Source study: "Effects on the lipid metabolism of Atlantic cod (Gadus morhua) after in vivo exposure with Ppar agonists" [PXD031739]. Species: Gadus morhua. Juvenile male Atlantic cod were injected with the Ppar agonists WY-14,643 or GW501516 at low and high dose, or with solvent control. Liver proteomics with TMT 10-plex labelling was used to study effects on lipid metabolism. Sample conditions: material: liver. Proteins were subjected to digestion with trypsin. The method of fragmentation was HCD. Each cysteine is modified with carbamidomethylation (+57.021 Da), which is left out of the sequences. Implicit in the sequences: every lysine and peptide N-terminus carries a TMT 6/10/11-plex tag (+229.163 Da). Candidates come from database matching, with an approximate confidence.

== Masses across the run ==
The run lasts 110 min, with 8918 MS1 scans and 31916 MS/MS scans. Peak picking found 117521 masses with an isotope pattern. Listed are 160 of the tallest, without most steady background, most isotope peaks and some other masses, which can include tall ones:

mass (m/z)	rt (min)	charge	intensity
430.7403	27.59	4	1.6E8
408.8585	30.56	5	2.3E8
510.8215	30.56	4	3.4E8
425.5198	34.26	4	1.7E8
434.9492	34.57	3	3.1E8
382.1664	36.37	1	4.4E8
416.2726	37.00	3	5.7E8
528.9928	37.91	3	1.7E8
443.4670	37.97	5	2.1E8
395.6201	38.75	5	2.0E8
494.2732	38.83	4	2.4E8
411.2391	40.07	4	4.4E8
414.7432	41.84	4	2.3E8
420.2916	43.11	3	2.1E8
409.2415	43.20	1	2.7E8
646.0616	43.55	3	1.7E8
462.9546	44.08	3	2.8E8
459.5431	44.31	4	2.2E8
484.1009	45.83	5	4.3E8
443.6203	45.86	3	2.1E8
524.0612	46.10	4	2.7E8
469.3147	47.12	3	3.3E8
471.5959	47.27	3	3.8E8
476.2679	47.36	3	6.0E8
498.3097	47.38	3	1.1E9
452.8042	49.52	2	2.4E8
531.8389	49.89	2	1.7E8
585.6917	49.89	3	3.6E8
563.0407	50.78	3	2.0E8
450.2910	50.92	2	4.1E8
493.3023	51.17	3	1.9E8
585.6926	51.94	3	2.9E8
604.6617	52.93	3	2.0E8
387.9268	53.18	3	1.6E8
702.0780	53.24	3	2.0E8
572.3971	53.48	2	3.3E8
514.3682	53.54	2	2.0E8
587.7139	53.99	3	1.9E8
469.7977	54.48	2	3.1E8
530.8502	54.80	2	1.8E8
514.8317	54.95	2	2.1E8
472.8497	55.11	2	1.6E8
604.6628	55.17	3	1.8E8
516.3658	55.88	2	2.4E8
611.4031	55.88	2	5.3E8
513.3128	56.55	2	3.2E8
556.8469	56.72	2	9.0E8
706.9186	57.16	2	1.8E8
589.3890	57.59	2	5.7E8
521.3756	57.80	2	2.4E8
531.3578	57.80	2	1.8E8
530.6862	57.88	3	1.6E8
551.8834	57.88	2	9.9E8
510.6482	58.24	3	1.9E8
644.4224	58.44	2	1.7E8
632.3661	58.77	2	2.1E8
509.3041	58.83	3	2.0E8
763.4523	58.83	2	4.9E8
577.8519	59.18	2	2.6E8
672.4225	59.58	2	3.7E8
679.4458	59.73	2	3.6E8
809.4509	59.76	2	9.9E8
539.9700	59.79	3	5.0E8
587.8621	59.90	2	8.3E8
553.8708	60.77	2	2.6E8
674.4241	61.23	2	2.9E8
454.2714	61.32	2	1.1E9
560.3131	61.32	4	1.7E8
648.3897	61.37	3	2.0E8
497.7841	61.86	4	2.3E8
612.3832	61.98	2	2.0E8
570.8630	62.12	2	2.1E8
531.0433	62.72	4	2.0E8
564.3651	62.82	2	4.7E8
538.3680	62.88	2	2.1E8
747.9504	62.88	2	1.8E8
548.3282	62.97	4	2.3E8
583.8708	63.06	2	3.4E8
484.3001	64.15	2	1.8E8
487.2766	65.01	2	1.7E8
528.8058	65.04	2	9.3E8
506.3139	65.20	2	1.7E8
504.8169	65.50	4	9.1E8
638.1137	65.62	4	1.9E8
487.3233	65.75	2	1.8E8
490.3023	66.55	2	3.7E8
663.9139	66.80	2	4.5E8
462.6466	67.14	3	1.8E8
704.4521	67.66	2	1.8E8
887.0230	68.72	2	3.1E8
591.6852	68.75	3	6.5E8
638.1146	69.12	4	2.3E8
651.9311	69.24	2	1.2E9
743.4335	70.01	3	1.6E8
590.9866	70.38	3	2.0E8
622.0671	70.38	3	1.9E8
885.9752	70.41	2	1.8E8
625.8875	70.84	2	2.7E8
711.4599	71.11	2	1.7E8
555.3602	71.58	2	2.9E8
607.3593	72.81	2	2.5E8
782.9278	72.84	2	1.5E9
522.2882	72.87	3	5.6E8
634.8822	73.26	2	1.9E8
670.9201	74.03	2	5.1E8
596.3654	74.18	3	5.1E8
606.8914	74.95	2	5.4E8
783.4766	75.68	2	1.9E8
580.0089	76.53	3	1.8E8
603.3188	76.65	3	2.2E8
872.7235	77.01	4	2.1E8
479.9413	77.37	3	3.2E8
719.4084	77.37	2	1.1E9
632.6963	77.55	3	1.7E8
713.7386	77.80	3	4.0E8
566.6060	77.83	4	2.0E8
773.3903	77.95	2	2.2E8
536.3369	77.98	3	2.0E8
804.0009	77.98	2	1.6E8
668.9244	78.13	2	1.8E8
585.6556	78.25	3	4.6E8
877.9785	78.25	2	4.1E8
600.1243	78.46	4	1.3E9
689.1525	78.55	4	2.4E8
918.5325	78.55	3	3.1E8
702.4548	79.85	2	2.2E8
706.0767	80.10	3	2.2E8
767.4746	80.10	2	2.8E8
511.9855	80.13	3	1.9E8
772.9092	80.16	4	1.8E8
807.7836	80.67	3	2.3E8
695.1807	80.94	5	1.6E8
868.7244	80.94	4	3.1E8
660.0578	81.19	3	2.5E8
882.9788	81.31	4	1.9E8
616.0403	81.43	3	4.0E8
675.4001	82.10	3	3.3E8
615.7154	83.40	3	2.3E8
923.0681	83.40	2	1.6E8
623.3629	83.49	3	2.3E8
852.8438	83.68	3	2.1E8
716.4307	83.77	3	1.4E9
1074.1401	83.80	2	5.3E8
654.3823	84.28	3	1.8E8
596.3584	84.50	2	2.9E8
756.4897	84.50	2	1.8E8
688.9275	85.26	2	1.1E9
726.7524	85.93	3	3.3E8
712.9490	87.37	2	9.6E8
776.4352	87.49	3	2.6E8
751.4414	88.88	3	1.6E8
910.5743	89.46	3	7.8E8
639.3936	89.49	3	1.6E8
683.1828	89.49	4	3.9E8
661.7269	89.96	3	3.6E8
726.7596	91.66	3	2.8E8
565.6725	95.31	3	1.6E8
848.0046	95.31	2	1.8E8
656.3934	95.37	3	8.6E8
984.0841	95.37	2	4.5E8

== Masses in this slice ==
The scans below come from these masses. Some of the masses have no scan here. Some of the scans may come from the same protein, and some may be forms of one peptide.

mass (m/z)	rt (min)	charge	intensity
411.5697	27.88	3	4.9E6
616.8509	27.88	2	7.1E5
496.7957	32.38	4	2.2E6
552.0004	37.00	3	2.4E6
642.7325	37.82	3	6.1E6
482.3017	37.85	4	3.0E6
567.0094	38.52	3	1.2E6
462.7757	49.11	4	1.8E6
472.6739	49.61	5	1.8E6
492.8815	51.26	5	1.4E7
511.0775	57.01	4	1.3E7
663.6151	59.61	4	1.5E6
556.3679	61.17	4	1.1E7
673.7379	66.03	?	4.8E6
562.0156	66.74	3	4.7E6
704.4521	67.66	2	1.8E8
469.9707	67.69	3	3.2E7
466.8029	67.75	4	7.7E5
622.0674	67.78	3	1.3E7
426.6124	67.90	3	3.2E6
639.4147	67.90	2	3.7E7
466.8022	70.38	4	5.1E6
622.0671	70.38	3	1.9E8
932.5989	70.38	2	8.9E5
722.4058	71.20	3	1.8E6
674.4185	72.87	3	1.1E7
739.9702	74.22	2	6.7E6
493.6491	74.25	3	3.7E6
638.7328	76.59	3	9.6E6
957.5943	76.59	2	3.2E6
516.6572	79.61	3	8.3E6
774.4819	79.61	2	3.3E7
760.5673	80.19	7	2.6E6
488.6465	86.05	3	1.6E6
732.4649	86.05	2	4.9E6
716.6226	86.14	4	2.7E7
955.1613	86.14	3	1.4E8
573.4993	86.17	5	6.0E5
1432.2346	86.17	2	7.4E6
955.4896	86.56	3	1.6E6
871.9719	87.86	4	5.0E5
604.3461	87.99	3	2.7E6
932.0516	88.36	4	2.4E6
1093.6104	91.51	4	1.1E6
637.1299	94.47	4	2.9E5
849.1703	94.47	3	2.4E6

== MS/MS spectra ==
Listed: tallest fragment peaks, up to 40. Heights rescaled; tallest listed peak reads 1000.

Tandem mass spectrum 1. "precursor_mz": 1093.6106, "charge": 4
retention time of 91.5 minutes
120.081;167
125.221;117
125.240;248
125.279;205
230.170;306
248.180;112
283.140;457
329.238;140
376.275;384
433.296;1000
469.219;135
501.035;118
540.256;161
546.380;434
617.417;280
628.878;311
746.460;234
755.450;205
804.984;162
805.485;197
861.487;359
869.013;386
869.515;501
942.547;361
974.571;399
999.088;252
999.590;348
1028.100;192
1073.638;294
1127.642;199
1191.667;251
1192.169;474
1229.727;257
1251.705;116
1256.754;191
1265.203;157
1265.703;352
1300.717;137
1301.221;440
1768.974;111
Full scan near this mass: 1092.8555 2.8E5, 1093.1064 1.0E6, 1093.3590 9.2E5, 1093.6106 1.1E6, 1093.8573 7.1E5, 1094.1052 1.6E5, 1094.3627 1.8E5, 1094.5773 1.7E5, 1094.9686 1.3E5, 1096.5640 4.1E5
Fragment assignments: y1 at 376.28 | y2 at 433.30 | y3 at 546.38 | y4 at 617.42 | y5 at 746.46 | y6 at 861.49 | y7 at 974.57 | y8 at 1073.64 | y10 at 1229.73 | y15 at 1768.97 | b1 at 329.24 | b7 at 1256.75 | b7++ at 628.88 | b10++ at 755.45 | b11++ at 804.98 | b12++ at 869.01 | b13++ at 942.55 | b14++ at 999.09 | b17++ at 1127.64 | b18++ at 1191.67 | b19++ at 1265.20 | b20++ at 1300.72 | int(PGQ) at 283.14 | int(PGQW) at 469.22 | int(PGQWA) at 540.26 | imm(F) at 120.08 | whole tag at 230.17 | b11++ 13C at 805.49 | b12++ 13C at 869.52 | b14++ 13C at 999.59 | b18++ 13C at 1192.17 | b19++ 13C at 1265.70 | b20++ 13C at 1301.22
Leading candidate: VWVNGNKPGVVQFLGEAQFAPGQWAGVVLDEAIGK via the M+3 peak
Reliability: almost certain, 98%

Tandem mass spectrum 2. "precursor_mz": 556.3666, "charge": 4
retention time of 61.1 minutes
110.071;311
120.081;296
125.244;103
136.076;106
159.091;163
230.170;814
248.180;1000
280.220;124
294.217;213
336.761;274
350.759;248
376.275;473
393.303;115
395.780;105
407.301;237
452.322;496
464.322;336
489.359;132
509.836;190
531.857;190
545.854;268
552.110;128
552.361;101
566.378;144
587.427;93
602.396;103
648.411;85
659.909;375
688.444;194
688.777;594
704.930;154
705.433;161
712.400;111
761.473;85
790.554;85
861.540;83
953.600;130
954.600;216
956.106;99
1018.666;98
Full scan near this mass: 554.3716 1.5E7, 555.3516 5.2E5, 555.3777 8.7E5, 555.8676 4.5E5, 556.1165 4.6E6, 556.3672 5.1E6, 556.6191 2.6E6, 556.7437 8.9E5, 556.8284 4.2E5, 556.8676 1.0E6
Fragment assignments: y1 at 376.28 | y3 at 790.55 | y3++ at 395.78 | y4++ at 452.32 | y5 at 1018.67 | y5++ at 509.84 | y6++ at 566.38 | y8++ at 704.93 | y9++ at 761.47 | b1 at 587.43 | b1++ at 294.22 | b2++ at 350.76 | b3++ at 407.30 | b4++ at 464.32 | b5++ at 545.85 | b6++ at 602.40 | b7++ at 659.91 | imm(Y) at 136.08 | whole tag at 230.17 | y8++ 13C at 705.43
Leading candidate: KILNYIDIGKK via the M+1 peak
Reliability: almost certain, 99%

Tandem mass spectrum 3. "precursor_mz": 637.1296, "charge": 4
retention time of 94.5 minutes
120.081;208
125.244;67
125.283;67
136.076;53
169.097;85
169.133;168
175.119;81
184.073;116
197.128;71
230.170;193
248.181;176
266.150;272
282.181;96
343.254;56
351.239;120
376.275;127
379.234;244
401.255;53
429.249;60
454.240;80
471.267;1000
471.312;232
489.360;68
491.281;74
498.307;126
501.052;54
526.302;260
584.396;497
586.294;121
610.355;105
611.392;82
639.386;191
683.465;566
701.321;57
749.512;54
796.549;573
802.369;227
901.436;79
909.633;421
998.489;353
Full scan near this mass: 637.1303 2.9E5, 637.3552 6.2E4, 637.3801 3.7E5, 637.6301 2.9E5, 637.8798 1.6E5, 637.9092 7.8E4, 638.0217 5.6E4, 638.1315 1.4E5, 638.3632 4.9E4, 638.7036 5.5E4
Fragment assignments: y1 at 175.12 | y4 at 471.27 | y5 at 586.29 | y6 at 701.32 | y7 at 802.37 | y8 at 901.44 | y9 at 998.49 | y18++++ at 491.28 | b1 at 343.25 | b2 at 471.31 | b3 at 584.40 | b4 at 683.47 | b5 at 796.55 | b6 at 909.63 | y4-NH3 at 454.24 | int(PA) at 169.10 | int(PV-CO) at 169.13 | int(PV) at 197.13 | int(PPA) at 266.15 | int(PAL) at 282.18 | int(LPPA) at 379.23 | int(PALF) at 429.25 | int(PPALF) at 526.30 | int(PPALFI) at 639.39 | imm(F) at 120.08 | whole tag at 230.17
Leading candidate: LQLVLLPPALFIPVTDDPAQR
Reliability: almost certain, 99%

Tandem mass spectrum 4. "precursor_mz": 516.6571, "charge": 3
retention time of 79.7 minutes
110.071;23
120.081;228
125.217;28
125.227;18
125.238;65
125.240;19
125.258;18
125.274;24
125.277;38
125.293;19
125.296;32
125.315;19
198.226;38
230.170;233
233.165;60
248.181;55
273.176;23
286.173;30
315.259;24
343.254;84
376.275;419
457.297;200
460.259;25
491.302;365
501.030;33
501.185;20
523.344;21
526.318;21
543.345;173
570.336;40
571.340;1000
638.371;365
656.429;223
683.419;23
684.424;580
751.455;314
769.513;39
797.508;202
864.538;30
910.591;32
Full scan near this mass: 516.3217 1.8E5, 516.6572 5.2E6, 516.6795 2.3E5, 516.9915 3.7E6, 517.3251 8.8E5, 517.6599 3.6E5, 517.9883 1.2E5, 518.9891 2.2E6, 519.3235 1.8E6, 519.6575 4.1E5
Fragment assignments: y1 at 376.28 | y2 at 491.30 | y3 at 638.37 | y4 at 751.46 | y5 at 864.54 | b1 at 343.25 | b2 at 457.30 | b3 at 571.34 | b4 at 684.42 | b5 at 797.51 | b6 at 910.59 | a1 at 315.26 | a3 at 543.35 | a4 at 656.43 | a5 at 769.51 | imm(F) at 120.08 | whole tag at 230.17
Leading candidate: LNNLILFDK
Reliability: almost certain, 99%

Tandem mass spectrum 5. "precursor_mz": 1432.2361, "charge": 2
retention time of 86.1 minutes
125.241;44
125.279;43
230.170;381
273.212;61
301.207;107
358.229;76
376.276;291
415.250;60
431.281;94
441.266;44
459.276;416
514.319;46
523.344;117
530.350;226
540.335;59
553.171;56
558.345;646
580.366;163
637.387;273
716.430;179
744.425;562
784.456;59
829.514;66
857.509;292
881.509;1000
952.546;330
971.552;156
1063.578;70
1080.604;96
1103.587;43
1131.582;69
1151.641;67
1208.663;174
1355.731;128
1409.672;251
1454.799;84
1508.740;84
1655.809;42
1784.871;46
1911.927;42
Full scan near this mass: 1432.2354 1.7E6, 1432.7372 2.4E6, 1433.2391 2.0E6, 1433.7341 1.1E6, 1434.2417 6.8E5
Fragment assignments: y1 at 376.28 | y2 at 523.34 | y3 at 580.37 | y4 at 637.39 | y5 at 784.46 | y6 at 881.51 | y7 at 952.55 | y8 at 1080.60 | y9 at 1151.64 | y10 at 1208.66 | y11 at 1355.73 | y12 at 1454.80 | b1 at 301.21 | b2 at 358.23 | b3 at 459.28 | b4 at 558.35 | b5 at 744.43 | b6 at 857.51 | b7 at 971.55 | b8 at 1131.58 | b10 at 1409.67 | b11 at 1508.74 | b12 at 1655.81 | b15 at 1911.93 | y8-NH3 at 1063.58 | b3-H2O at 441.27 | b4-H2O at 540.34 | a1 at 273.21 | a3 at 431.28 | a4 at 530.35 | a5 at 716.43 | a6 at 829.51 | a8 at 1103.59 | int(NCYD) at 553.17 | whole tag at 230.17
Leading candidate: AGTVWINCYDVFGAQAPFGGFK
Reliability: almost certain, 99%

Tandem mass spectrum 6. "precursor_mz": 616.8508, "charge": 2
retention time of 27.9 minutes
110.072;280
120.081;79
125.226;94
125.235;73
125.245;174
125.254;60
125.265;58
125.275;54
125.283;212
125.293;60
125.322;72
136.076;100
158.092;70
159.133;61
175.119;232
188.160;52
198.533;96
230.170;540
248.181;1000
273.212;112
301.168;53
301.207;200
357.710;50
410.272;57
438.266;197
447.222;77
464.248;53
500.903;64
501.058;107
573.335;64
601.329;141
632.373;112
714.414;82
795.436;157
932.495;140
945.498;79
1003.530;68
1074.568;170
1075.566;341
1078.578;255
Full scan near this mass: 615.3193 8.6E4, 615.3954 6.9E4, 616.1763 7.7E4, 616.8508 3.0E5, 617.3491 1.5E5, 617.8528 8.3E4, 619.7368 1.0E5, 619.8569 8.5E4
Fragment assignments: y1 at 175.12 | y6 at 632.37 | y7 at 795.44 | y8 at 932.50 | b1 at 301.21 | b2 at 438.27 | b3 at 601.33 | b4 at 714.41 | b4++ at 357.71 | b7 at 945.50 | y1-NH3 at 158.09 | b7-H2O++ at 464.25 | a1 at 273.21 | a2 at 410.27 | a3 at 573.34 | imm(H) at 110.07 | imm(Y) at 136.08 | whole tag at 230.17
Leading candidate: AHYLSSGLR
Reliability: almost certain, 99%

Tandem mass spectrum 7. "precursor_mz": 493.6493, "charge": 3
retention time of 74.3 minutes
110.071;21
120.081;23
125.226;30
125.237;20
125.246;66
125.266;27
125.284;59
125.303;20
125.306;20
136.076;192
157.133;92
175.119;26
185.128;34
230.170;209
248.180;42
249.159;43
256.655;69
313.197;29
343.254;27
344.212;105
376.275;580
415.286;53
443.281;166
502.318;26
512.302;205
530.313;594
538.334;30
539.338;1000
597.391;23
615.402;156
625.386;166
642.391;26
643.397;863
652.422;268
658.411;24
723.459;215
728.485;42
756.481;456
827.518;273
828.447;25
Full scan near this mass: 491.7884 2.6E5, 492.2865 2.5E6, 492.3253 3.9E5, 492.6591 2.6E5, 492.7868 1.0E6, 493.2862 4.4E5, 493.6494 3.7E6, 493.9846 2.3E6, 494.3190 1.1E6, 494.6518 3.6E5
Fragment assignments: y1 at 376.28 | y2 at 539.34 | y3 at 652.42 | y4 at 723.46 | b1 at 344.21 | b2 at 443.28 | b3 at 530.31 | b4 at 643.40 | b5 at 756.48 | b6 at 827.52 | b3-H2O at 512.30 | b4-H2O at 625.39 | a2 at 415.29 | a3 at 502.32 | a4 at 615.40 | a5 at 728.49 | int(LA-CO) at 157.13 | int(LA) at 185.13 | imm(Y) at 136.08 | whole tag at 230.17
Leading candidate: NVSLLALYK
Reliability: almost certain, 99%

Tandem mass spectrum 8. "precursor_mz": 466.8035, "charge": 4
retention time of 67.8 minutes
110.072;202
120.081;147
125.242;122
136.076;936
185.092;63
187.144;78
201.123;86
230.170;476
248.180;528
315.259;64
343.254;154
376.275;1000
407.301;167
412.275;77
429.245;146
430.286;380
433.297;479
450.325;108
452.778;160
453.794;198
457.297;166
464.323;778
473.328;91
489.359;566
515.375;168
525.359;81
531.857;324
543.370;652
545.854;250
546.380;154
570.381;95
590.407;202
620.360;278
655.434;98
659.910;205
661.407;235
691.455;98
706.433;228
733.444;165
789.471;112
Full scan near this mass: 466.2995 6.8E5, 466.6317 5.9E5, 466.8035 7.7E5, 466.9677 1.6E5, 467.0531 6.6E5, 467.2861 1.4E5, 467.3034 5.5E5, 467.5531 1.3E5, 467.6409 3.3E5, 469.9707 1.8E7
Fragment assignments: y1 at 376.28 | y2 at 433.30 | y3 at 546.38 | y4 at 661.41 | b3++ at 407.30 | b4++ at 464.32 | b5++ at 545.85 | b7++ at 659.91 | imm(Y) at 136.08 | whole tag at 230.17
Leading candidate: KILNYIDIGK
Reliability: almost certain, 99%

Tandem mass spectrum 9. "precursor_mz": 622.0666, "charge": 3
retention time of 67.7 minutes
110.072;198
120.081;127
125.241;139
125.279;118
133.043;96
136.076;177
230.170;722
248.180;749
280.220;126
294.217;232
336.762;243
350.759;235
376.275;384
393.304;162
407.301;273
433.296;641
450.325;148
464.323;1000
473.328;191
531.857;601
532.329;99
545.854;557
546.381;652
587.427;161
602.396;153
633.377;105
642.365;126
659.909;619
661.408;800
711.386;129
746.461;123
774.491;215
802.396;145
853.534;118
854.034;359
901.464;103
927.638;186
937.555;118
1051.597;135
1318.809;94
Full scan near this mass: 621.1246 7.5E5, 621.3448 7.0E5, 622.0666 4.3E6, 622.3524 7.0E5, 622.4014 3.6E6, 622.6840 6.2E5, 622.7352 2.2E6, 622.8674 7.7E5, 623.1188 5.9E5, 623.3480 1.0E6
Same neutral mass as scan 8, at another charge and at about the same time. Shared peaks include scan 8's b3++, b4++, b5++, b7++, y1, y2, y3 and y4.
Fragment assignments: y1 at 376.28 | y2 at 433.30 | y3 at 546.38 | y4 at 661.41 | y5 at 774.49 | y6 at 937.56 | y7 at 1051.60 | b1 at 587.43 | b1++ at 294.22 | b2++ at 350.76 | b3++ at 407.30 | b4 at 927.64 | b4++ at 464.32 | b5++ at 545.85 | b6++ at 602.40 | b7 at 1318.81 | b7++ at 659.91 | imm(Y) at 136.08 | whole tag at 230.17
Leading candidate: KILNYIDIGK
Reliability: almost certain, 99%

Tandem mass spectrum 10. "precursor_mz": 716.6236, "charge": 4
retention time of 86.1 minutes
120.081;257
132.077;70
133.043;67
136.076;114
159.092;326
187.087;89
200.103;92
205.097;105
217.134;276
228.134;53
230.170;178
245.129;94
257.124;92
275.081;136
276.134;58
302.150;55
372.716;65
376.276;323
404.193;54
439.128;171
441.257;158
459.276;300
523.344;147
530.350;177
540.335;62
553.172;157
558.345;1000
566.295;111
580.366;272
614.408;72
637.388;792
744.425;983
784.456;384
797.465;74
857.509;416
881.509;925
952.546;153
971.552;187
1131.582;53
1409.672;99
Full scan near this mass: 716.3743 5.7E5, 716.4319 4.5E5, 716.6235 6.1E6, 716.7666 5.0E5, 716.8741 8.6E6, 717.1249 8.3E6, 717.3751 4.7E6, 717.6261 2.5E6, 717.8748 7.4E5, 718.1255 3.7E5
The same neutral mass as scan 5, at another charge and at about the same time. The peaks in common include that scan's b10, y1, y2, y3, y4, y5, y6 and y7.
Fragment assignments: y1 at 376.28 | y2 at 523.34 | y3 at 580.37 | y4 at 637.39 | y5 at 784.46 | y6 at 881.51 | y6++ at 441.26 | y7 at 952.55 | b3 at 459.28 | b4 at 558.35 | b5 at 744.43 | b6 at 857.51 | b7 at 971.55 | b8 at 1131.58 | b10 at 1409.67 | b4-H2O at 540.34 | a4 at 530.35 | int(AQ) at 200.10 | int(FG) at 205.10 | int(PF-CO) at 217.13 | int(IN) at 228.13 | int(PF) at 245.13 | int(GAQ) at 257.12 | int(NC) at 275.08 | int(FGA) at 276.13 | int(PFG) at 302.15 | int(FGAQ) at 404.19 | int(CYD) at 439.13 | int(NCYD) at 553.17 | imm(F) at 120.08 | imm(C(cam)) at 133.04 | imm(Y) at 136.08 | imm(W) at 159.09 | whole tag at 230.17
Leading candidate: AGTVWINCYDVFGAQAPFGGFK
Reliability: almost certain, 99%

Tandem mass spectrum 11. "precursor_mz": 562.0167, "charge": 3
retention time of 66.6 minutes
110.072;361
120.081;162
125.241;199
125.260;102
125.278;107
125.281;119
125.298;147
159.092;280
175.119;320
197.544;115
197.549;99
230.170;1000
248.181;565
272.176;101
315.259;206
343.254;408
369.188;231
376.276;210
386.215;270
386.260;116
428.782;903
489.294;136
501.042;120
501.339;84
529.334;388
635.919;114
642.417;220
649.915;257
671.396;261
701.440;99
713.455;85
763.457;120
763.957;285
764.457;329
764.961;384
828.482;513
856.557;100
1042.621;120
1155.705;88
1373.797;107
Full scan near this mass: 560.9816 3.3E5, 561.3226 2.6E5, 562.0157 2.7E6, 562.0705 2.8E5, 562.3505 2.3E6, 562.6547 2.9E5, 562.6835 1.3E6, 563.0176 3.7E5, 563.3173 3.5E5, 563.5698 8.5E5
Fragment assignments: y1 at 175.12 | y3 at 386.22 | y5 at 856.56 | y5++ at 428.78 | y7 at 1042.62 | y8 at 1155.71 | y9++ at 671.40 | b1 at 343.25 | b2 at 529.33 | b3 at 642.42 | b4 at 713.46 | b5 at 828.48 | b7++ at 649.92 | y3-NH3 at 369.19 | a1 at 315.26 | a2 at 501.34 | imm(W) at 159.09 | whole tag at 230.17
Leading candidate: LWIADLKPNR
Reliability: almost certain, 99%

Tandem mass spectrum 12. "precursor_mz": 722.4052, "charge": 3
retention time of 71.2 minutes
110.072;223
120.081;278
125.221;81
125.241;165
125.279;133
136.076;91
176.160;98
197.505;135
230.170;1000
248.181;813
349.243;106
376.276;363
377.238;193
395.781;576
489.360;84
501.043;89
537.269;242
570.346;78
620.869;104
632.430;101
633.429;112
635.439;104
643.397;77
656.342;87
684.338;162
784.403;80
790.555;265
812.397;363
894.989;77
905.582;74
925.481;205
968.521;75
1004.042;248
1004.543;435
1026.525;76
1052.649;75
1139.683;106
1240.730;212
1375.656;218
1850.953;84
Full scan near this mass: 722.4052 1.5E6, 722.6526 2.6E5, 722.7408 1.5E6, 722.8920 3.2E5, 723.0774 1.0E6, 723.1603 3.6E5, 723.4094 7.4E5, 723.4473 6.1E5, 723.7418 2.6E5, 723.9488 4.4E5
Fragment assignments: y1 at 376.28 | y3 at 790.56 | y3++ at 395.78 | y4 at 905.58 | y5 at 1052.65 | y6 at 1139.68 | y6++ at 570.35 | y7 at 1240.73 | y7++ at 620.87 | y11++ at 894.99 | b1 at 377.24 | b2 at 537.27 | b3 at 684.34 | b4 at 812.40 | b5 at 925.48 | b6 at 1026.53 | b9 at 1375.66 | a1 at 349.24 | a3 at 656.34 | a4 at 784.40 | imm(F) at 120.08 | whole tag at 230.17
Leading candidate: FCFQITSFDGKK
Reliability: almost certain, 99%

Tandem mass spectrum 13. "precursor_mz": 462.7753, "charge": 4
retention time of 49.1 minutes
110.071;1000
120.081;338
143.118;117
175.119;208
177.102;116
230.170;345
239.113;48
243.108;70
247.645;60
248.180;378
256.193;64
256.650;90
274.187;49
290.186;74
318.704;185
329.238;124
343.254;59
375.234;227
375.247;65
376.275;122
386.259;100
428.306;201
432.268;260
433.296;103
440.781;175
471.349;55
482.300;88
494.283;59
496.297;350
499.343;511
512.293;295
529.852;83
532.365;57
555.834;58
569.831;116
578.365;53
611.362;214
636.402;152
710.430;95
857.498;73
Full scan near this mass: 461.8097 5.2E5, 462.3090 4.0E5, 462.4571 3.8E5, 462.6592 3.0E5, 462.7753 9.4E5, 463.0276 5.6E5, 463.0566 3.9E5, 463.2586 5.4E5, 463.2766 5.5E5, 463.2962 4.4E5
Fragment assignments: y1 at 175.12 | y2 at 274.19 | y3 at 375.23 | y4 at 512.29 | y4++ at 256.65 | y5 at 611.36 | y6 at 710.43 | y7 at 857.50 | b1 at 329.24 | b2 at 428.31 | b3 at 499.34 | b4 at 636.40 | b4++ at 318.70 | b5++ at 375.25 | b6++ at 432.27 | b7++ at 496.30 | b8++ at 569.83 | y4-H2O at 494.28 | y4-H2O++ at 247.65 | a3 at 471.35 | int(HT) at 239.11 | int(NQ) at 243.11 | imm(H) at 110.07 | imm(F) at 120.08 | whole tag at 230.17
Leading candidate: VVAHLNQFVVHTVR
Reliability: almost certain, 99%

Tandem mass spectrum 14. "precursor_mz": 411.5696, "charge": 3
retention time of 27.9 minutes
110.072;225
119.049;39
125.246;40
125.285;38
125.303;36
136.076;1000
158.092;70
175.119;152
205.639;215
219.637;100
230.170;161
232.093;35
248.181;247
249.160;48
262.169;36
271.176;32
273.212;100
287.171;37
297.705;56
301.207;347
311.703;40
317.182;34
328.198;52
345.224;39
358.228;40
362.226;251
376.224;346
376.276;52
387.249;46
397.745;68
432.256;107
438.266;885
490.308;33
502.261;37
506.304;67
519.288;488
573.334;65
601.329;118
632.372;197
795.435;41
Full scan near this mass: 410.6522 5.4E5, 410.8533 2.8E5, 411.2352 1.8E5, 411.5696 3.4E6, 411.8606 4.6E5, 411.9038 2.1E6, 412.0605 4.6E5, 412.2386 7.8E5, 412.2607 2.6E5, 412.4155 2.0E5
Same neutral mass as scan 6, at another charge and at about the same time. Shared peaks include scan 6's b1, b2, b3, y1, y6 and y7.
Fragment assignments: y1 at 175.12 | y3 at 345.22 | y4 at 432.26 | y5 at 519.29 | y6 at 632.37 | y7 at 795.44 | b1 at 301.21 | b2 at 438.27 | b2++ at 219.64 | b3 at 601.33 | y1-NH3 at 158.09 | y2-NH3 at 271.18 | y3-NH3 at 328.20 | y5-NH3 at 502.26 | a1 at 273.21 | a3 at 573.33 | int(SSG) at 232.09 | imm(H) at 110.07 | imm(Y) at 136.08 | whole tag at 230.17
Leading candidate: AHYLSSGLR
Reliability: almost certain, 99%

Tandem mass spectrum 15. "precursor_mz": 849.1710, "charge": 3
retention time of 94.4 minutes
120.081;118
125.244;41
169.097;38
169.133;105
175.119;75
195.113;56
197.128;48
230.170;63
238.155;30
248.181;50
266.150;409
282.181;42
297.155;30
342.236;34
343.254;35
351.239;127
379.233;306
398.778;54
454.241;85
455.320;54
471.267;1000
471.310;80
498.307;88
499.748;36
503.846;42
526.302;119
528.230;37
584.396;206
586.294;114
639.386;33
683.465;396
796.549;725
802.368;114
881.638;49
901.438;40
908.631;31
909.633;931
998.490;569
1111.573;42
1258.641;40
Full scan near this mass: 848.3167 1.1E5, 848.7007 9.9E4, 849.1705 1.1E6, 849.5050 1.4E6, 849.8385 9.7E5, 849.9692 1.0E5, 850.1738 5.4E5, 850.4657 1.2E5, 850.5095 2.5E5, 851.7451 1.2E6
Same neutral mass as scan 3, at another charge and at about the same time. The peaks in common include that scan's b5, b6, y1, y4, y5, y7, y8 and y9.
Fragment assignments: y1 at 175.12 | y4 at 471.27 | y5 at 586.29 | y7 at 802.37 | y8 at 901.44 | y9 at 998.49 | y9++ at 499.75 | y10 at 1111.57 | y11 at 1258.64 | b1 at 343.25 | b2 at 471.31 | b3 at 584.40 | b4 at 683.47 | b5 at 796.55 | b6 at 909.63 | y4-NH3 at 454.24 | a6 at 881.64 | int(PA) at 169.10 | int(PV-CO) at 169.13 | int(PP) at 195.11 | int(PV) at 197.13 | int(PPA) at 266.15 | int(PAL) at 282.18 | int(PAQ) at 297.16 | int(LPPA) at 379.23 | int(PPALF) at 526.30 | int(PVTDD) at 528.23 | int(PPALFI) at 639.39 | imm(F) at 120.08 | whole tag at 230.17
Leading candidate: LQLVLLPPALFIPVTDDPAQR
Reliability: almost certain, 99%

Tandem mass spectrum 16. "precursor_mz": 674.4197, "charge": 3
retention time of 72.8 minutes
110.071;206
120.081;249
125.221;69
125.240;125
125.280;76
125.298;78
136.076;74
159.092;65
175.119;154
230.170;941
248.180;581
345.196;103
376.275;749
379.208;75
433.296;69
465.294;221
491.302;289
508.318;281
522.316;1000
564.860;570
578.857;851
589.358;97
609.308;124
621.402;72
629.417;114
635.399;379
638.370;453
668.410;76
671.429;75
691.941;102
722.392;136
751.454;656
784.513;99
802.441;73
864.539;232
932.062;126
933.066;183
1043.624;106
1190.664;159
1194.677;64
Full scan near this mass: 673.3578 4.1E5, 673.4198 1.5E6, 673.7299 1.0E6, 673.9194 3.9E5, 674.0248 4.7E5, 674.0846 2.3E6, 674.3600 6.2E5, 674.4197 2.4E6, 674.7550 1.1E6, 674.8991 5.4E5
Fragment assignments: y1 at 376.28 | y2 at 491.30 | y3 at 638.37 | y4 at 751.45 | y5 at 864.54 | b1 at 345.20 | b4++ at 465.29 | b5 at 1043.62 | b5++ at 522.32 | b6++ at 578.86 | b7++ at 635.40 | b8++ at 691.94 | parent-NH3+++ at 668.41 | imm(F) at 120.08 | whole tag at 230.17
Leading candidate: DKLNNLILFDK via the M+1 peak
Reliability: almost certain, 99%

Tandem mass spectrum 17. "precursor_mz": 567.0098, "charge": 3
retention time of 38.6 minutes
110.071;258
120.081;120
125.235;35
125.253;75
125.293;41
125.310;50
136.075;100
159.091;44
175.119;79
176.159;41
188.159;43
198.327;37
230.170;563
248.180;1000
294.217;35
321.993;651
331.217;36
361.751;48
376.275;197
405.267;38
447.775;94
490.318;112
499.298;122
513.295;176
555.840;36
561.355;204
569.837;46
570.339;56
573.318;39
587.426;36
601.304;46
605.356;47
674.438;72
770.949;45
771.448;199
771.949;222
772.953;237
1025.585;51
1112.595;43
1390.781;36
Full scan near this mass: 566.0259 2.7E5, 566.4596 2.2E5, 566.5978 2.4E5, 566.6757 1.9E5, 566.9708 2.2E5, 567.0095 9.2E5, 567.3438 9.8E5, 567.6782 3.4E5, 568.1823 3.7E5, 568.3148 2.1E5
Fragment assignments: y1 at 376.28 | y2 at 490.32 | y3 at 561.36 | y4 at 674.44 | y8 at 1112.60 | b1 at 587.43 | b1++ at 294.22 | b4++ at 447.78 | b5 at 1025.59 | b5++ at 513.30 | b6++ at 569.84 | b7++ at 605.36 | imm(Y) at 136.08 | whole tag at 230.17 | b6++ 13C at 570.34
Leading candidate: KYSGMIANK
Reliability: almost certain, 99%

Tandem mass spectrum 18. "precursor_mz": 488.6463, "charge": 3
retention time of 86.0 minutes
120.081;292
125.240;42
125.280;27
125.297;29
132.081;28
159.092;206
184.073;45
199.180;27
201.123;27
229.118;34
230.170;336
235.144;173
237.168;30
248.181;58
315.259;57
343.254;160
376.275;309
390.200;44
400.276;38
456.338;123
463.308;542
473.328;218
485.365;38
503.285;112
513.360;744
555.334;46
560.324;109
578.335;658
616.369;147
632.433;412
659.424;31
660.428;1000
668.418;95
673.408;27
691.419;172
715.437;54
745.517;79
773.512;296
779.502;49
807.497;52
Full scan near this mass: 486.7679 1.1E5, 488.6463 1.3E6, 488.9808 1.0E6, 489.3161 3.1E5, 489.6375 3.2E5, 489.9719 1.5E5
Fragment assignments: y1 at 376.28 | y2 at 463.31 | y3 at 578.34 | y4 at 691.42 | b1 at 343.25 | b2 at 456.34 | b3 at 513.36 | b4 at 660.43 | b5 at 773.51 | y3-H2O at 560.32 | y4-H2O at 673.41 | a1 at 315.26 | a3 at 485.37 | a4 at 632.43 | a5 at 745.52 | int(LD-CO) at 201.12 | int(LD) at 229.12 | imm(F) at 120.08 | whole tag at 230.17
Leading candidate: LLGFLLDSK
Reliability: almost certain, 99%

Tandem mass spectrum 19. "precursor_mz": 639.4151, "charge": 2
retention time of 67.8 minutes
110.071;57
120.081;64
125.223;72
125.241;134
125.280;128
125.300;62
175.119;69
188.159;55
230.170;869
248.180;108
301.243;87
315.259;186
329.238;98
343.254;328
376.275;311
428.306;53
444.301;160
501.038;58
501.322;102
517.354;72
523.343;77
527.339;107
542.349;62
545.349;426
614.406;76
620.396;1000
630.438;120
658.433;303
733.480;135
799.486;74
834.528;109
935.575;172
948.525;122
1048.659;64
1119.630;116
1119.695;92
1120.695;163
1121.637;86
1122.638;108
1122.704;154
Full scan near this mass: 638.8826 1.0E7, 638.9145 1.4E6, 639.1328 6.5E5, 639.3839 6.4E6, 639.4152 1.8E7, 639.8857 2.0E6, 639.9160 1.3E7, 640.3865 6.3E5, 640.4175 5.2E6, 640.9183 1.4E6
Fragment assignments: y1 at 376.28 | y2 at 523.34 | y3 at 620.40 | y4 at 733.48 | y5 at 834.53 | y6 at 935.58 | b1 at 343.25 | b2 at 444.30 | b3 at 545.35 | b4 at 658.43 | b3-H2O at 527.34 | a1 at 315.26 | a3 at 517.35 | a4 at 630.44 | imm(F) at 120.08 | whole tag at 230.17
Leading candidate: LTTLPFK
Reliability: almost certain, 99%

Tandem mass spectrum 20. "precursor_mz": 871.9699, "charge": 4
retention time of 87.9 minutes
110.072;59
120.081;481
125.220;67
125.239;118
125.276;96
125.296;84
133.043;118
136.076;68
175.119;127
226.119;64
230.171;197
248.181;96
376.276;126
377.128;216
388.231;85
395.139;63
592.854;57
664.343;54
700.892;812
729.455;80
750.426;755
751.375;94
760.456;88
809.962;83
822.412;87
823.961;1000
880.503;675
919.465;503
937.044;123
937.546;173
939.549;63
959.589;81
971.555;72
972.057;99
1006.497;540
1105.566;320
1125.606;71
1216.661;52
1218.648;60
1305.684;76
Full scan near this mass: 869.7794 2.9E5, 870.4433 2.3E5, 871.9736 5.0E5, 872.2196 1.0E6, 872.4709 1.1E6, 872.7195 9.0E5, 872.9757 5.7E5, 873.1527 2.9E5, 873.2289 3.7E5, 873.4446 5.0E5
Fragment assignments: y1 at 175.12 | y3 at 388.23 | y5 at 664.34 | y6 at 751.38 | y7 at 822.41 | y8 at 919.47 | y9 at 1006.50 | y10 at 1105.57 | y11 at 1218.65 | y12 at 1305.68 | b6 at 959.59 | b8++ at 592.85 | b10++ at 700.89 | b11++ at 750.43 | b12++ at 823.96 | b13++ at 880.50 | b14++ at 937.04 | b17-NH3++ at 1125.61 | int(PQ) at 226.12 | int(CFS-H2O) at 377.13 | int(CFS) at 395.14 | imm(F) at 120.08 | imm(C(cam)) at 133.04 | imm(Y) at 136.08 | whole tag at 230.17 | b14++ 13C at 937.55
Leading candidate: LRPLSYPQTDVFLICFSLVSPASFENVR
Reliability: almost certain, 99%

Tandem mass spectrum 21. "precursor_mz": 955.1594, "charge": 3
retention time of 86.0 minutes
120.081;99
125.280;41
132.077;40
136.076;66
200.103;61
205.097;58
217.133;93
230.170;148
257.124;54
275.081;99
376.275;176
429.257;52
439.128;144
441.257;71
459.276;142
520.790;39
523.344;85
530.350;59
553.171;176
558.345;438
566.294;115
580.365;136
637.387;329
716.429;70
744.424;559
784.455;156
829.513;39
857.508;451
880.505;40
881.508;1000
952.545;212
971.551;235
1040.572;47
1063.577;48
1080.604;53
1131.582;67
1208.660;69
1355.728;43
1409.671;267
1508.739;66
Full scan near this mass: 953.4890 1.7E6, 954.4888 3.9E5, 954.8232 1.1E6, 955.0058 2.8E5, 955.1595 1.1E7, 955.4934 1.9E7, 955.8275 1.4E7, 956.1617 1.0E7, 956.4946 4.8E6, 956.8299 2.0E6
The same neutral mass as scan 5, in a different charge state and at about the same time. Shared peaks include scan 5's y3, y4, y5, y6, y7, y8, y10 and y11.
Fragment assignments: y1 at 376.28 | y2 at 523.34 | y3 at 580.37 | y4 at 637.39 | y5 at 784.46 | y6 at 881.51 | y6++ at 441.26 | y7 at 952.55 | y8 at 1080.60 | y10 at 1208.66 | y11 at 1355.73 | b3 at 459.28 | b4 at 558.35 | b5 at 744.42 | b6 at 857.51 | b7 at 971.55 | b8 at 1131.58 | b10 at 1409.67 | b11 at 1508.74 | y8-NH3 at 1063.58 | a4 at 530.35 | a5 at 716.43 | a6 at 829.51 | int(AQ) at 200.10 | int(FG) at 205.10 | int(GAQ) at 257.12 | int(NC) at 275.08 | int(CYD) at 439.13 | int(NCYD) at 553.17 | imm(F) at 120.08 | imm(Y) at 136.08 | whole tag at 230.17
Leading candidate: AGTVWINCYDVFGAQAPFGGFK
Reliability: almost certain, 99%

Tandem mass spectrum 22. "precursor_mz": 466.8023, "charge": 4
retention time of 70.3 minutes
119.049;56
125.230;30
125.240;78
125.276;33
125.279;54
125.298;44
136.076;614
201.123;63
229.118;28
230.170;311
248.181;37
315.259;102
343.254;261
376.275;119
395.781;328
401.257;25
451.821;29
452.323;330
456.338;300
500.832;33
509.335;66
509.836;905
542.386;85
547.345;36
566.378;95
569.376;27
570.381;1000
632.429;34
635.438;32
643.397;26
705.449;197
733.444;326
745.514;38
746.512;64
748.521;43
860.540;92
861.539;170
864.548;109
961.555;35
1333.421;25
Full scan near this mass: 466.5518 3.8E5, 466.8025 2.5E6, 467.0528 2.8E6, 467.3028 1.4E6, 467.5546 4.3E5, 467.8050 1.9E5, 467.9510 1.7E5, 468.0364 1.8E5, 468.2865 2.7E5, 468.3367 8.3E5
Fragment assignments: y1 at 376.28 | y3++ at 395.78 | y4++ at 452.32 | y5++ at 509.84 | y6++ at 566.38 | b1 at 343.25 | b2 at 456.34 | b3 at 570.38 | b4 at 733.44 | b6 at 961.56 | y5-H2O++ at 500.83 | a1 at 315.26 | a3 at 542.39 | a4 at 705.45 | int(ID-CO) at 201.12 | int(ID) at 229.12 | int(DIGK) at 643.40 | imm(Y) at 136.08 | whole tag at 230.17
Leading candidate: ILNYIDIGKK
Reliability: almost certain, 99%

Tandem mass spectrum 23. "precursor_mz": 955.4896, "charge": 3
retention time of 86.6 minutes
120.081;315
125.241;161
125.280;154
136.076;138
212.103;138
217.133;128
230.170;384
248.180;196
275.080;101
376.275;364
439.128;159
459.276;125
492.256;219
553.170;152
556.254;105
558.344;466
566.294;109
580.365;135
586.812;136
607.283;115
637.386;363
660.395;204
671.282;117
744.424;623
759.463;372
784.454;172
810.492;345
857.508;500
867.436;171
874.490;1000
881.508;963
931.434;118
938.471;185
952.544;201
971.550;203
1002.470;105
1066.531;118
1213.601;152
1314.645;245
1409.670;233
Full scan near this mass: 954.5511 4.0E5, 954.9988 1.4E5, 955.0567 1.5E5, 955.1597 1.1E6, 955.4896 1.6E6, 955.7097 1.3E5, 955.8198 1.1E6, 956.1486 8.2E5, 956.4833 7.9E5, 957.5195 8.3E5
Fragment assignments: y1 at 376.28 | y3 at 580.37 | y4 at 637.39 | y5 at 784.45 | y6 at 881.51 | y7 at 952.54 | b3 at 459.28 | b4 at 558.34 | b5 at 744.42 | b6 at 857.51 | b7 at 971.55 | b10 at 1409.67 | int(NC) at 275.08 | int(CYD) at 439.13 | int(NCYD) at 553.17 | imm(F) at 120.08 | imm(Y) at 136.08 | whole tag at 230.17
Leading candidate: AGTVWINCYDVFGAQAPFGGFK via the M+1 peak
Reliability: more likely than not, 75%
Not ruled out: AGTVWINCYDVFGAQ[+0.9840]APFGGFK [less likely, 25%]

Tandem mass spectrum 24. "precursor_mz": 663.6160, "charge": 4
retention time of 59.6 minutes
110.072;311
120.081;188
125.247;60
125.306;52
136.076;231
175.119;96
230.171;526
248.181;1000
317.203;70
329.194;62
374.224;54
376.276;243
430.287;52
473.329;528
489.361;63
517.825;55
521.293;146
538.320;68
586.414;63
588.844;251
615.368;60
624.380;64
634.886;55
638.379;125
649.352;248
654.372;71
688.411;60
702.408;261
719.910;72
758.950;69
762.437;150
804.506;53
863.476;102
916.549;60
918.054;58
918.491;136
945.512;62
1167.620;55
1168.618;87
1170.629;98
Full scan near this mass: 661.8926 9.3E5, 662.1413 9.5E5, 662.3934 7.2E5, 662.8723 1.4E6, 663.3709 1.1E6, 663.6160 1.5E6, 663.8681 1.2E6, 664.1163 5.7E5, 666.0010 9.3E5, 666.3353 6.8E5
Fragment assignments: y1 at 175.12 | y3 at 329.19 | y8 at 918.49 | y9++ at 638.38 | y10++ at 719.91 | y13++ at 863.48 | y18++ at 1167.62 | b1 at 317.20 | b2 at 374.22 | b3 at 521.29 | b4 at 649.35 | b5 at 762.44 | imm(H) at 110.07 | imm(F) at 120.08 | imm(Y) at 136.08 | whole tag at 230.17
Leading candidate: SGFQLYGMVYKPHNLQPGR via the M+1 peak
Reliability: almost certain, 99%

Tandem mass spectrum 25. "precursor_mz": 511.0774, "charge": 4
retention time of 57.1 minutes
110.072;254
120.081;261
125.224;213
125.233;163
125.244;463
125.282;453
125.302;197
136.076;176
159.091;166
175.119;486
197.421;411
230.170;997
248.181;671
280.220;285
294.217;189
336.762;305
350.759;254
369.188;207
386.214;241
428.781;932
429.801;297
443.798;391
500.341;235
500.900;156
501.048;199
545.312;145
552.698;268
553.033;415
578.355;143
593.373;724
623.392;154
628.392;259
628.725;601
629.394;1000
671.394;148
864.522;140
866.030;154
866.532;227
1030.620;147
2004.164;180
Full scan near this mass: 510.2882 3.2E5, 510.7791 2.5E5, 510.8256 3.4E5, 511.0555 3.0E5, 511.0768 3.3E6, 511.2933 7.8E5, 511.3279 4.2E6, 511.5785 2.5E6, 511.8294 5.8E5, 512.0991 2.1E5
Relative to scan 11, this peptide measures about 357.25 Da heavier. The peaks in common include scan 11's y1, y3, y5++ and y9++.
Fragment assignments: y1 at 175.12 | y3 at 386.21 | y5++ at 428.78 | y8++ at 578.36 | y9++ at 671.39 | b1++ at 294.22 | b2++ at 350.76 | b3++ at 443.80 | b4++ at 500.34 | b6++ at 593.37 | b8+++ at 552.70 | y3-NH3 at 369.19 | imm(W) at 159.09 | whole tag at 230.17 | b8+++ 13C at 553.03
Leading candidate: KLWIADLKPNR
Reliability: almost certain, 99%

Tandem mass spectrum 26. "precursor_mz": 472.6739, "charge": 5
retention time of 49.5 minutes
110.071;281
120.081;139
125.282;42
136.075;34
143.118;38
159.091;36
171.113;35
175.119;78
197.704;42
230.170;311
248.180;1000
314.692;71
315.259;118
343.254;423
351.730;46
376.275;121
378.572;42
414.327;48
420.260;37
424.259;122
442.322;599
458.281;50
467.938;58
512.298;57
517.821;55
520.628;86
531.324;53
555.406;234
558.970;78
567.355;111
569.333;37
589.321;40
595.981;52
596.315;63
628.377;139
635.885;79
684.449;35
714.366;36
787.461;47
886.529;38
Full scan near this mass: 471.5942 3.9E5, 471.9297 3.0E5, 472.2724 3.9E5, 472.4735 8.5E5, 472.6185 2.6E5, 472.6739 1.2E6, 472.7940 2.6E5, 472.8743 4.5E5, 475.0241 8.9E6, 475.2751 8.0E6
Fragment assignments: no ion series assigned
Leading candidate: unassigned

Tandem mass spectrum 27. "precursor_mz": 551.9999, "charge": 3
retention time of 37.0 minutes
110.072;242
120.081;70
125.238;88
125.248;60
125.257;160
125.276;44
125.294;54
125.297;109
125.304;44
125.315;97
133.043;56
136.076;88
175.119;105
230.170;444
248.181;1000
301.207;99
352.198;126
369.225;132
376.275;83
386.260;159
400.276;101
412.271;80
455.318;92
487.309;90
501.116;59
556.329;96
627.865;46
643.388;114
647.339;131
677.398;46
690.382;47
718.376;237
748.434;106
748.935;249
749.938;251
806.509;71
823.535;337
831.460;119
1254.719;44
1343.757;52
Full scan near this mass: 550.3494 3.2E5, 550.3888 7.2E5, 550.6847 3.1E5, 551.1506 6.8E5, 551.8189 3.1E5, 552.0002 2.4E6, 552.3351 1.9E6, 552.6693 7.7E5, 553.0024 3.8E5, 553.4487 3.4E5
Fragment assignments: y1 at 175.12 | y3 at 369.23 | y5 at 823.54 | y5++ at 412.27 | y9 at 1254.72 | y9++ at 627.87 | y10++ at 677.40 | b1 at 301.21 | b2 at 400.28 | b3 at 487.31 | b4 at 647.34 | b5 at 718.38 | b6 at 831.46 | b8++ at 643.39 | y3-NH3 at 352.20 | y5-NH3 at 806.51 | a5 at 690.38 | imm(C(cam)) at 133.04 | whole tag at 230.17
Leading candidate: AVSCALPKPPR
Reliability: almost certain, 99%

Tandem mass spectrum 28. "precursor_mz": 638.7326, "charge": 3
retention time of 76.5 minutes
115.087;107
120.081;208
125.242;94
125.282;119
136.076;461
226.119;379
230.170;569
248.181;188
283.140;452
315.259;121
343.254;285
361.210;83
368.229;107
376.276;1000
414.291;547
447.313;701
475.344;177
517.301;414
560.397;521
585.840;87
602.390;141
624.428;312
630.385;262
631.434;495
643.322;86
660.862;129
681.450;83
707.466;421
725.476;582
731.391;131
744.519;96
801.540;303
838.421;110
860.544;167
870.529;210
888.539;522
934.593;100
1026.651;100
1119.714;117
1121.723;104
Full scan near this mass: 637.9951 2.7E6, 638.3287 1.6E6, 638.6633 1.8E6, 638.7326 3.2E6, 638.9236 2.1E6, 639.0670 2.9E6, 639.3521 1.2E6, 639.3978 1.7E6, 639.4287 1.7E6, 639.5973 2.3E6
Fragment assignments: y1 at 376.28 | y2 at 447.31 | y3 at 560.40 | y4 at 631.43 | y5 at 744.52 | y6 at 801.54 | y8 at 1026.65 | b1 at 343.25 | b2 at 414.29 | b4 at 624.43 | b5 at 725.48 | b6 at 888.54 | b5-H2O at 707.47 | b6-H2O at 870.53 | a1 at 315.26 | a6 at 860.54 | int(PQ) at 226.12 | int(PQG) at 283.14 | imm(Y) at 136.08 | whole tag at 230.17
Leading candidate: LAPITYPQGLALAK
Reliability: almost certain, 99%

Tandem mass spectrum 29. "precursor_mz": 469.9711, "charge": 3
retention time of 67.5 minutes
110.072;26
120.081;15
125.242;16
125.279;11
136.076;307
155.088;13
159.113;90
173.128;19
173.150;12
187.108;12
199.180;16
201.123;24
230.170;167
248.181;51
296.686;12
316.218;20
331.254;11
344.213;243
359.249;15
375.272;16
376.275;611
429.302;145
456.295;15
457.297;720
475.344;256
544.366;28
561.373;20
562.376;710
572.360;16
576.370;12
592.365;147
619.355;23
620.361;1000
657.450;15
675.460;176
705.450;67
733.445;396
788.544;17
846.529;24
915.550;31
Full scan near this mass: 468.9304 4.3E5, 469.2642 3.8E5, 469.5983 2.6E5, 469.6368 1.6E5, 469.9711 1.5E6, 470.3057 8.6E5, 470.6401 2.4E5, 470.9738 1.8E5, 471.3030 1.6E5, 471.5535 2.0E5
Fragment assignments: y1 at 376.28 | y2 at 475.34 | y3 at 562.38 | y4 at 675.46 | y5 at 788.54 | b1 at 344.21 | b2 at 457.30 | b3 at 620.36 | b4 at 733.45 | b5 at 846.53 | y1-NH3 at 359.25 | y3-H2O at 544.37 | y4-H2O at 657.45 | b6-H2O at 915.55 | a1 at 316.22 | a2 at 429.30 | a3 at 592.37 | a4 at 705.45 | int(SV-CO) at 159.11 | int(IS-CO) at 173.13 | int(SV) at 187.11 | int(IS) at 201.12 | imm(Y) at 136.08 | whole tag at 230.17
Leading candidate: NLYIISVK
Reliability: almost certain, 99%

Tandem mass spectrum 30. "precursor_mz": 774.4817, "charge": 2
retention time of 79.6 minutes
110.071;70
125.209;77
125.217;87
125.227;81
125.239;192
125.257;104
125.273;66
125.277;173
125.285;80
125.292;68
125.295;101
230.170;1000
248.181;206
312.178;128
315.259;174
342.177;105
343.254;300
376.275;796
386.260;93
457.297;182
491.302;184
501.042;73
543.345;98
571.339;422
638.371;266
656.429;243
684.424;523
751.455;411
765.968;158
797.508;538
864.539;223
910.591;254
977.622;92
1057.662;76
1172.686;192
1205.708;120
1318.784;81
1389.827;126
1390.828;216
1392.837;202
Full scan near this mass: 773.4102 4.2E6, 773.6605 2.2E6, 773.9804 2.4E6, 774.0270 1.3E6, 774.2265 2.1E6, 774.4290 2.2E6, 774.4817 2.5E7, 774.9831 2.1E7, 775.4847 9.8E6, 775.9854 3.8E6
Same neutral mass as scan 4, at another charge and at about the same time. The peaks in common include that scan's b4, b5, b6, y1, y2, y3, y4 and y5.
Fragment assignments: y1 at 376.28 | y2 at 491.30 | y3 at 638.37 | y4 at 751.46 | y5 at 864.54 | y6 at 977.62 | y8 at 1205.71 | b1 at 343.25 | b2 at 457.30 | b3 at 571.34 | b4 at 684.42 | b5 at 797.51 | b6 at 910.59 | b7 at 1057.66 | b8 at 1172.69 | a1 at 315.26 | a3 at 543.35 | a4 at 656.43 | parent-NH3++ at 765.97 | int(NNL) at 342.18 | whole tag at 230.17
Leading candidate: LNNLILFDK
Reliability: almost certain, 99%

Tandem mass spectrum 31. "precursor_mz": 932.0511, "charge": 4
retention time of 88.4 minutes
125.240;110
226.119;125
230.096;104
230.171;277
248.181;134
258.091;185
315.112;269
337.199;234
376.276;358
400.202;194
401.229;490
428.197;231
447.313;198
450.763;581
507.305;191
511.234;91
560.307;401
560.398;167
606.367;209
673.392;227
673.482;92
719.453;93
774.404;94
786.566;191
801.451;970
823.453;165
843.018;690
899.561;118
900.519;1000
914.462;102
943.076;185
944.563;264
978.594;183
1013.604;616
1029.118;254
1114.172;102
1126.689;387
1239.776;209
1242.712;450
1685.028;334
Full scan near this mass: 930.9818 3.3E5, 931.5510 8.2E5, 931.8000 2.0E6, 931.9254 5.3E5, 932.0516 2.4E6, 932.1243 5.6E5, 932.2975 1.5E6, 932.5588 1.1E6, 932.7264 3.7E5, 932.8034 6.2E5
Fragment assignments: no ion series assigned
Leading candidate: no reliable match

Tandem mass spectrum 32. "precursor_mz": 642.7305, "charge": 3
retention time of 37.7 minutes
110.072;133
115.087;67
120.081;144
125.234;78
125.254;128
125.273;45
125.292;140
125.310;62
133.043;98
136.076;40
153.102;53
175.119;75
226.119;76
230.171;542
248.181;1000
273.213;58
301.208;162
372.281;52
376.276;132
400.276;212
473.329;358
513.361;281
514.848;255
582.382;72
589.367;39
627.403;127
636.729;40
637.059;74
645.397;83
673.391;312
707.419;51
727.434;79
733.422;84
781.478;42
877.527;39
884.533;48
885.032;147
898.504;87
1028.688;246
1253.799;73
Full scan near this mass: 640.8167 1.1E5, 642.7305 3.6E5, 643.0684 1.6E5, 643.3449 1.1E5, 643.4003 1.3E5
Fragment assignments: y1 at 376.28 | y2 at 473.33 | y5 at 1028.69 | y5++ at 514.85 | y7 at 1253.80 | y7++ at 627.40 | y8++ at 707.42 | b1 at 301.21 | b2 at 400.28 | b3 at 513.36 | b4 at 673.39 | b6 at 898.50 | b9++ at 727.43 | a1 at 273.21 | a2 at 372.28 | a4 at 645.40 | parent-H2O+++ at 636.73 | parent-NH3+++ at 637.06 | int(PQ) at 226.12 | int(PQPTK) at 781.48 | imm(C(cam)) at 133.04 | whole tag at 230.17
Leading candidate: AVLCPQPTKPK
Reliability: almost certain, 99%

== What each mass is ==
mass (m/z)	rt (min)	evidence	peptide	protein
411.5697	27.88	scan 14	AHYLSSGLR	Aldehyde dehydrogenase, mitochondrial-like (A0A8C5AY54)
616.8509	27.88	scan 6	AHYLSSGLR	Aldehyde dehydrogenase, mitochondrial-like (A0A8C5AY54)
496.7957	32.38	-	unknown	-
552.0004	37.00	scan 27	AVSCALPKPPR	Beta-2-glycoprotein 1 (A0A8C4Z8Y0)
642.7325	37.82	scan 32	AVLCPQPTKPK	rac2
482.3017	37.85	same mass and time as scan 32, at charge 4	AVLCPQPTKPK	rac2
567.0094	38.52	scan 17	KYSGMIANK	dpp9
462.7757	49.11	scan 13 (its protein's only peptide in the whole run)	VVAHLNQFVVHTVR	WASH complex subunit 3 (A0A8C5AID9) (rests on one peptide)
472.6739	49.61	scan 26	unknown	-
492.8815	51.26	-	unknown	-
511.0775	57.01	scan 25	KLWIADLKPNR	Beta-2-glycoprotein 1 (A0A8C4Z8Y0)
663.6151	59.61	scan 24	SGFQLYGMVYKPHNLQPGR via the M+1 peak	dpp9
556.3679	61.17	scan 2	KILNYIDIGKK via the M+1 peak	Aldehyde dehydrogenase, mitochondrial-like (A0A8C5AY54)
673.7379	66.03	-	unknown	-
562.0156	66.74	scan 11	LWIADLKPNR	Beta-2-glycoprotein 1 (A0A8C4Z8Y0)
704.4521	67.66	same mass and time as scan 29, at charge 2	NLYIISVK	Large ribosomal subunit protein uL14 (A0A8C5AHP2)
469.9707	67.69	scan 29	NLYIISVK	Large ribosomal subunit protein uL14 (A0A8C5AHP2)
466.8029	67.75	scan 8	KILNYIDIGK	Aldehyde dehydrogenase, mitochondrial-like (A0A8C5AY54)
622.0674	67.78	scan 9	KILNYIDIGK	Aldehyde dehydrogenase, mitochondrial-like (A0A8C5AY54)
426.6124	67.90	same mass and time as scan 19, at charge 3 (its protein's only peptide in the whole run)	LTTLPFK	NTF2-related export protein (A0A8C4YWN1) (rests on one peptide)
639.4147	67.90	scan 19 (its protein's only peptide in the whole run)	LTTLPFK	NTF2-related export protein (A0A8C4YWN1) (rests on one peptide)
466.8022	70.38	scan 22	ILNYIDIGKK	Aldehyde dehydrogenase, mitochondrial-like (A0A8C5AY54)
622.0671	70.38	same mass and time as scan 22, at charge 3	ILNYIDIGKK	Aldehyde dehydrogenase, mitochondrial-like (A0A8C5AY54)
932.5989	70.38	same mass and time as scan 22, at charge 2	ILNYIDIGKK	Aldehyde dehydrogenase, mitochondrial-like (A0A8C5AY54)
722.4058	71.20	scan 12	FCFQITSFDGKK	appl1
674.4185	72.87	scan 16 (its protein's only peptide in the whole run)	DKLNNLILFDK via the M+1 peak	RPS25 (rests on one peptide)
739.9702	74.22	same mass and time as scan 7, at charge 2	NVSLLALYK	rps23
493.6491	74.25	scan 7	NVSLLALYK	rps23
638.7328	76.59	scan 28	LAPITYPQGLALAK	rac2
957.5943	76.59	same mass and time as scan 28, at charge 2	LAPITYPQGLALAK	rac2
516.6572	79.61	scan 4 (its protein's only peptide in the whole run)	LNNLILFDK	RPS25 (rests on one peptide)
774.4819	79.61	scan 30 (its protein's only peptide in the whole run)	LNNLILFDK	RPS25 (rests on one peptide)
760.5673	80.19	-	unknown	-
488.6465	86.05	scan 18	LLGFLLDSK	appl1
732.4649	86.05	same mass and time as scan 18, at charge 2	LLGFLLDSK	appl1
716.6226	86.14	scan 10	AGTVWINCYDVFGAQAPFGGFK	Aldehyde dehydrogenase, mitochondrial-like (A0A8C5AY54)
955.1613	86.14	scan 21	AGTVWINCYDVFGAQAPFGGFK	Aldehyde dehydrogenase, mitochondrial-like (A0A8C5AY54)
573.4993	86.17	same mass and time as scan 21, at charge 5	AGTVWINCYDVFGAQAPFGGFK	Aldehyde dehydrogenase, mitochondrial-like (A0A8C5AY54)
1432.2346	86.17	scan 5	AGTVWINCYDVFGAQAPFGGFK	Aldehyde dehydrogenase, mitochondrial-like (A0A8C5AY54)
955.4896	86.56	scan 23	AGTVWINCYDVFGAQAPFGGFK via the M+1 peak (uncertain)	Aldehyde dehydrogenase, mitochondrial-like (A0A8C5AY54)
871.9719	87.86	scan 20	LRPLSYPQTDVFLICFSLVSPASFENVR	rac2
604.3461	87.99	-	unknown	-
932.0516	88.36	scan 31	unknown	-
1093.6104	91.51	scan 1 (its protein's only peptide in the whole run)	VWVNGNKPGVVQFLGEAQFAPGQWAGVVLDEAIGK via the M+3 peak	CLIP1 (rests on one peptide)
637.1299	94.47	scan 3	LQLVLLPPALFIPVTDDPAQR	dpp9
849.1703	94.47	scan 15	LQLVLLPPALFIPVTDDPAQR	dpp9

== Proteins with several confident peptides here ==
- Scans 2, 5, 6, 8, 9, 10, 14, 21, 22 and 23: 5 peptides of Aldehyde dehydrogenase, mitochondrial-like (LOC115554282, A0A8C5AY54). These scans cover residues 395-405 and 482-512 of its 559 residues.
- Scans 3, 15, 17 and 24: 3 peptides of dipeptidyl-peptidase IV (dpp9, A0A8C5CDE9). These scans cover residues 56-64, 408-428 and 647-665 of its 893 residues.
- Scans 4, 16 and 30: 2 peptides of 40S ribosomal protein S25 (RPS25, A0A8C5A6M7). These scans cover residues 49-59 of its 136 residues.
- Scans 11, 25 and 27: 3 peptides of Beta-2-glycoprotein 1 (LOC115540415, A0A8C4Z8Y0). These scans cover residues 141-151 and 280-290 of its 363 residues.
- Scans 12 and 18: 2 peptides of HESX homeobox 1 (appl1, A0A8C5CHY3). These scans cover residues 365-376 and 619-627 of its 744 residues.
- Scans 20, 28 and 32: 3 peptides of Rac family small GTPase 2 (rac2, A0A8C4ZAK5). These scans cover residues 64-91, 131-144 and 172-182 of its 198 residues.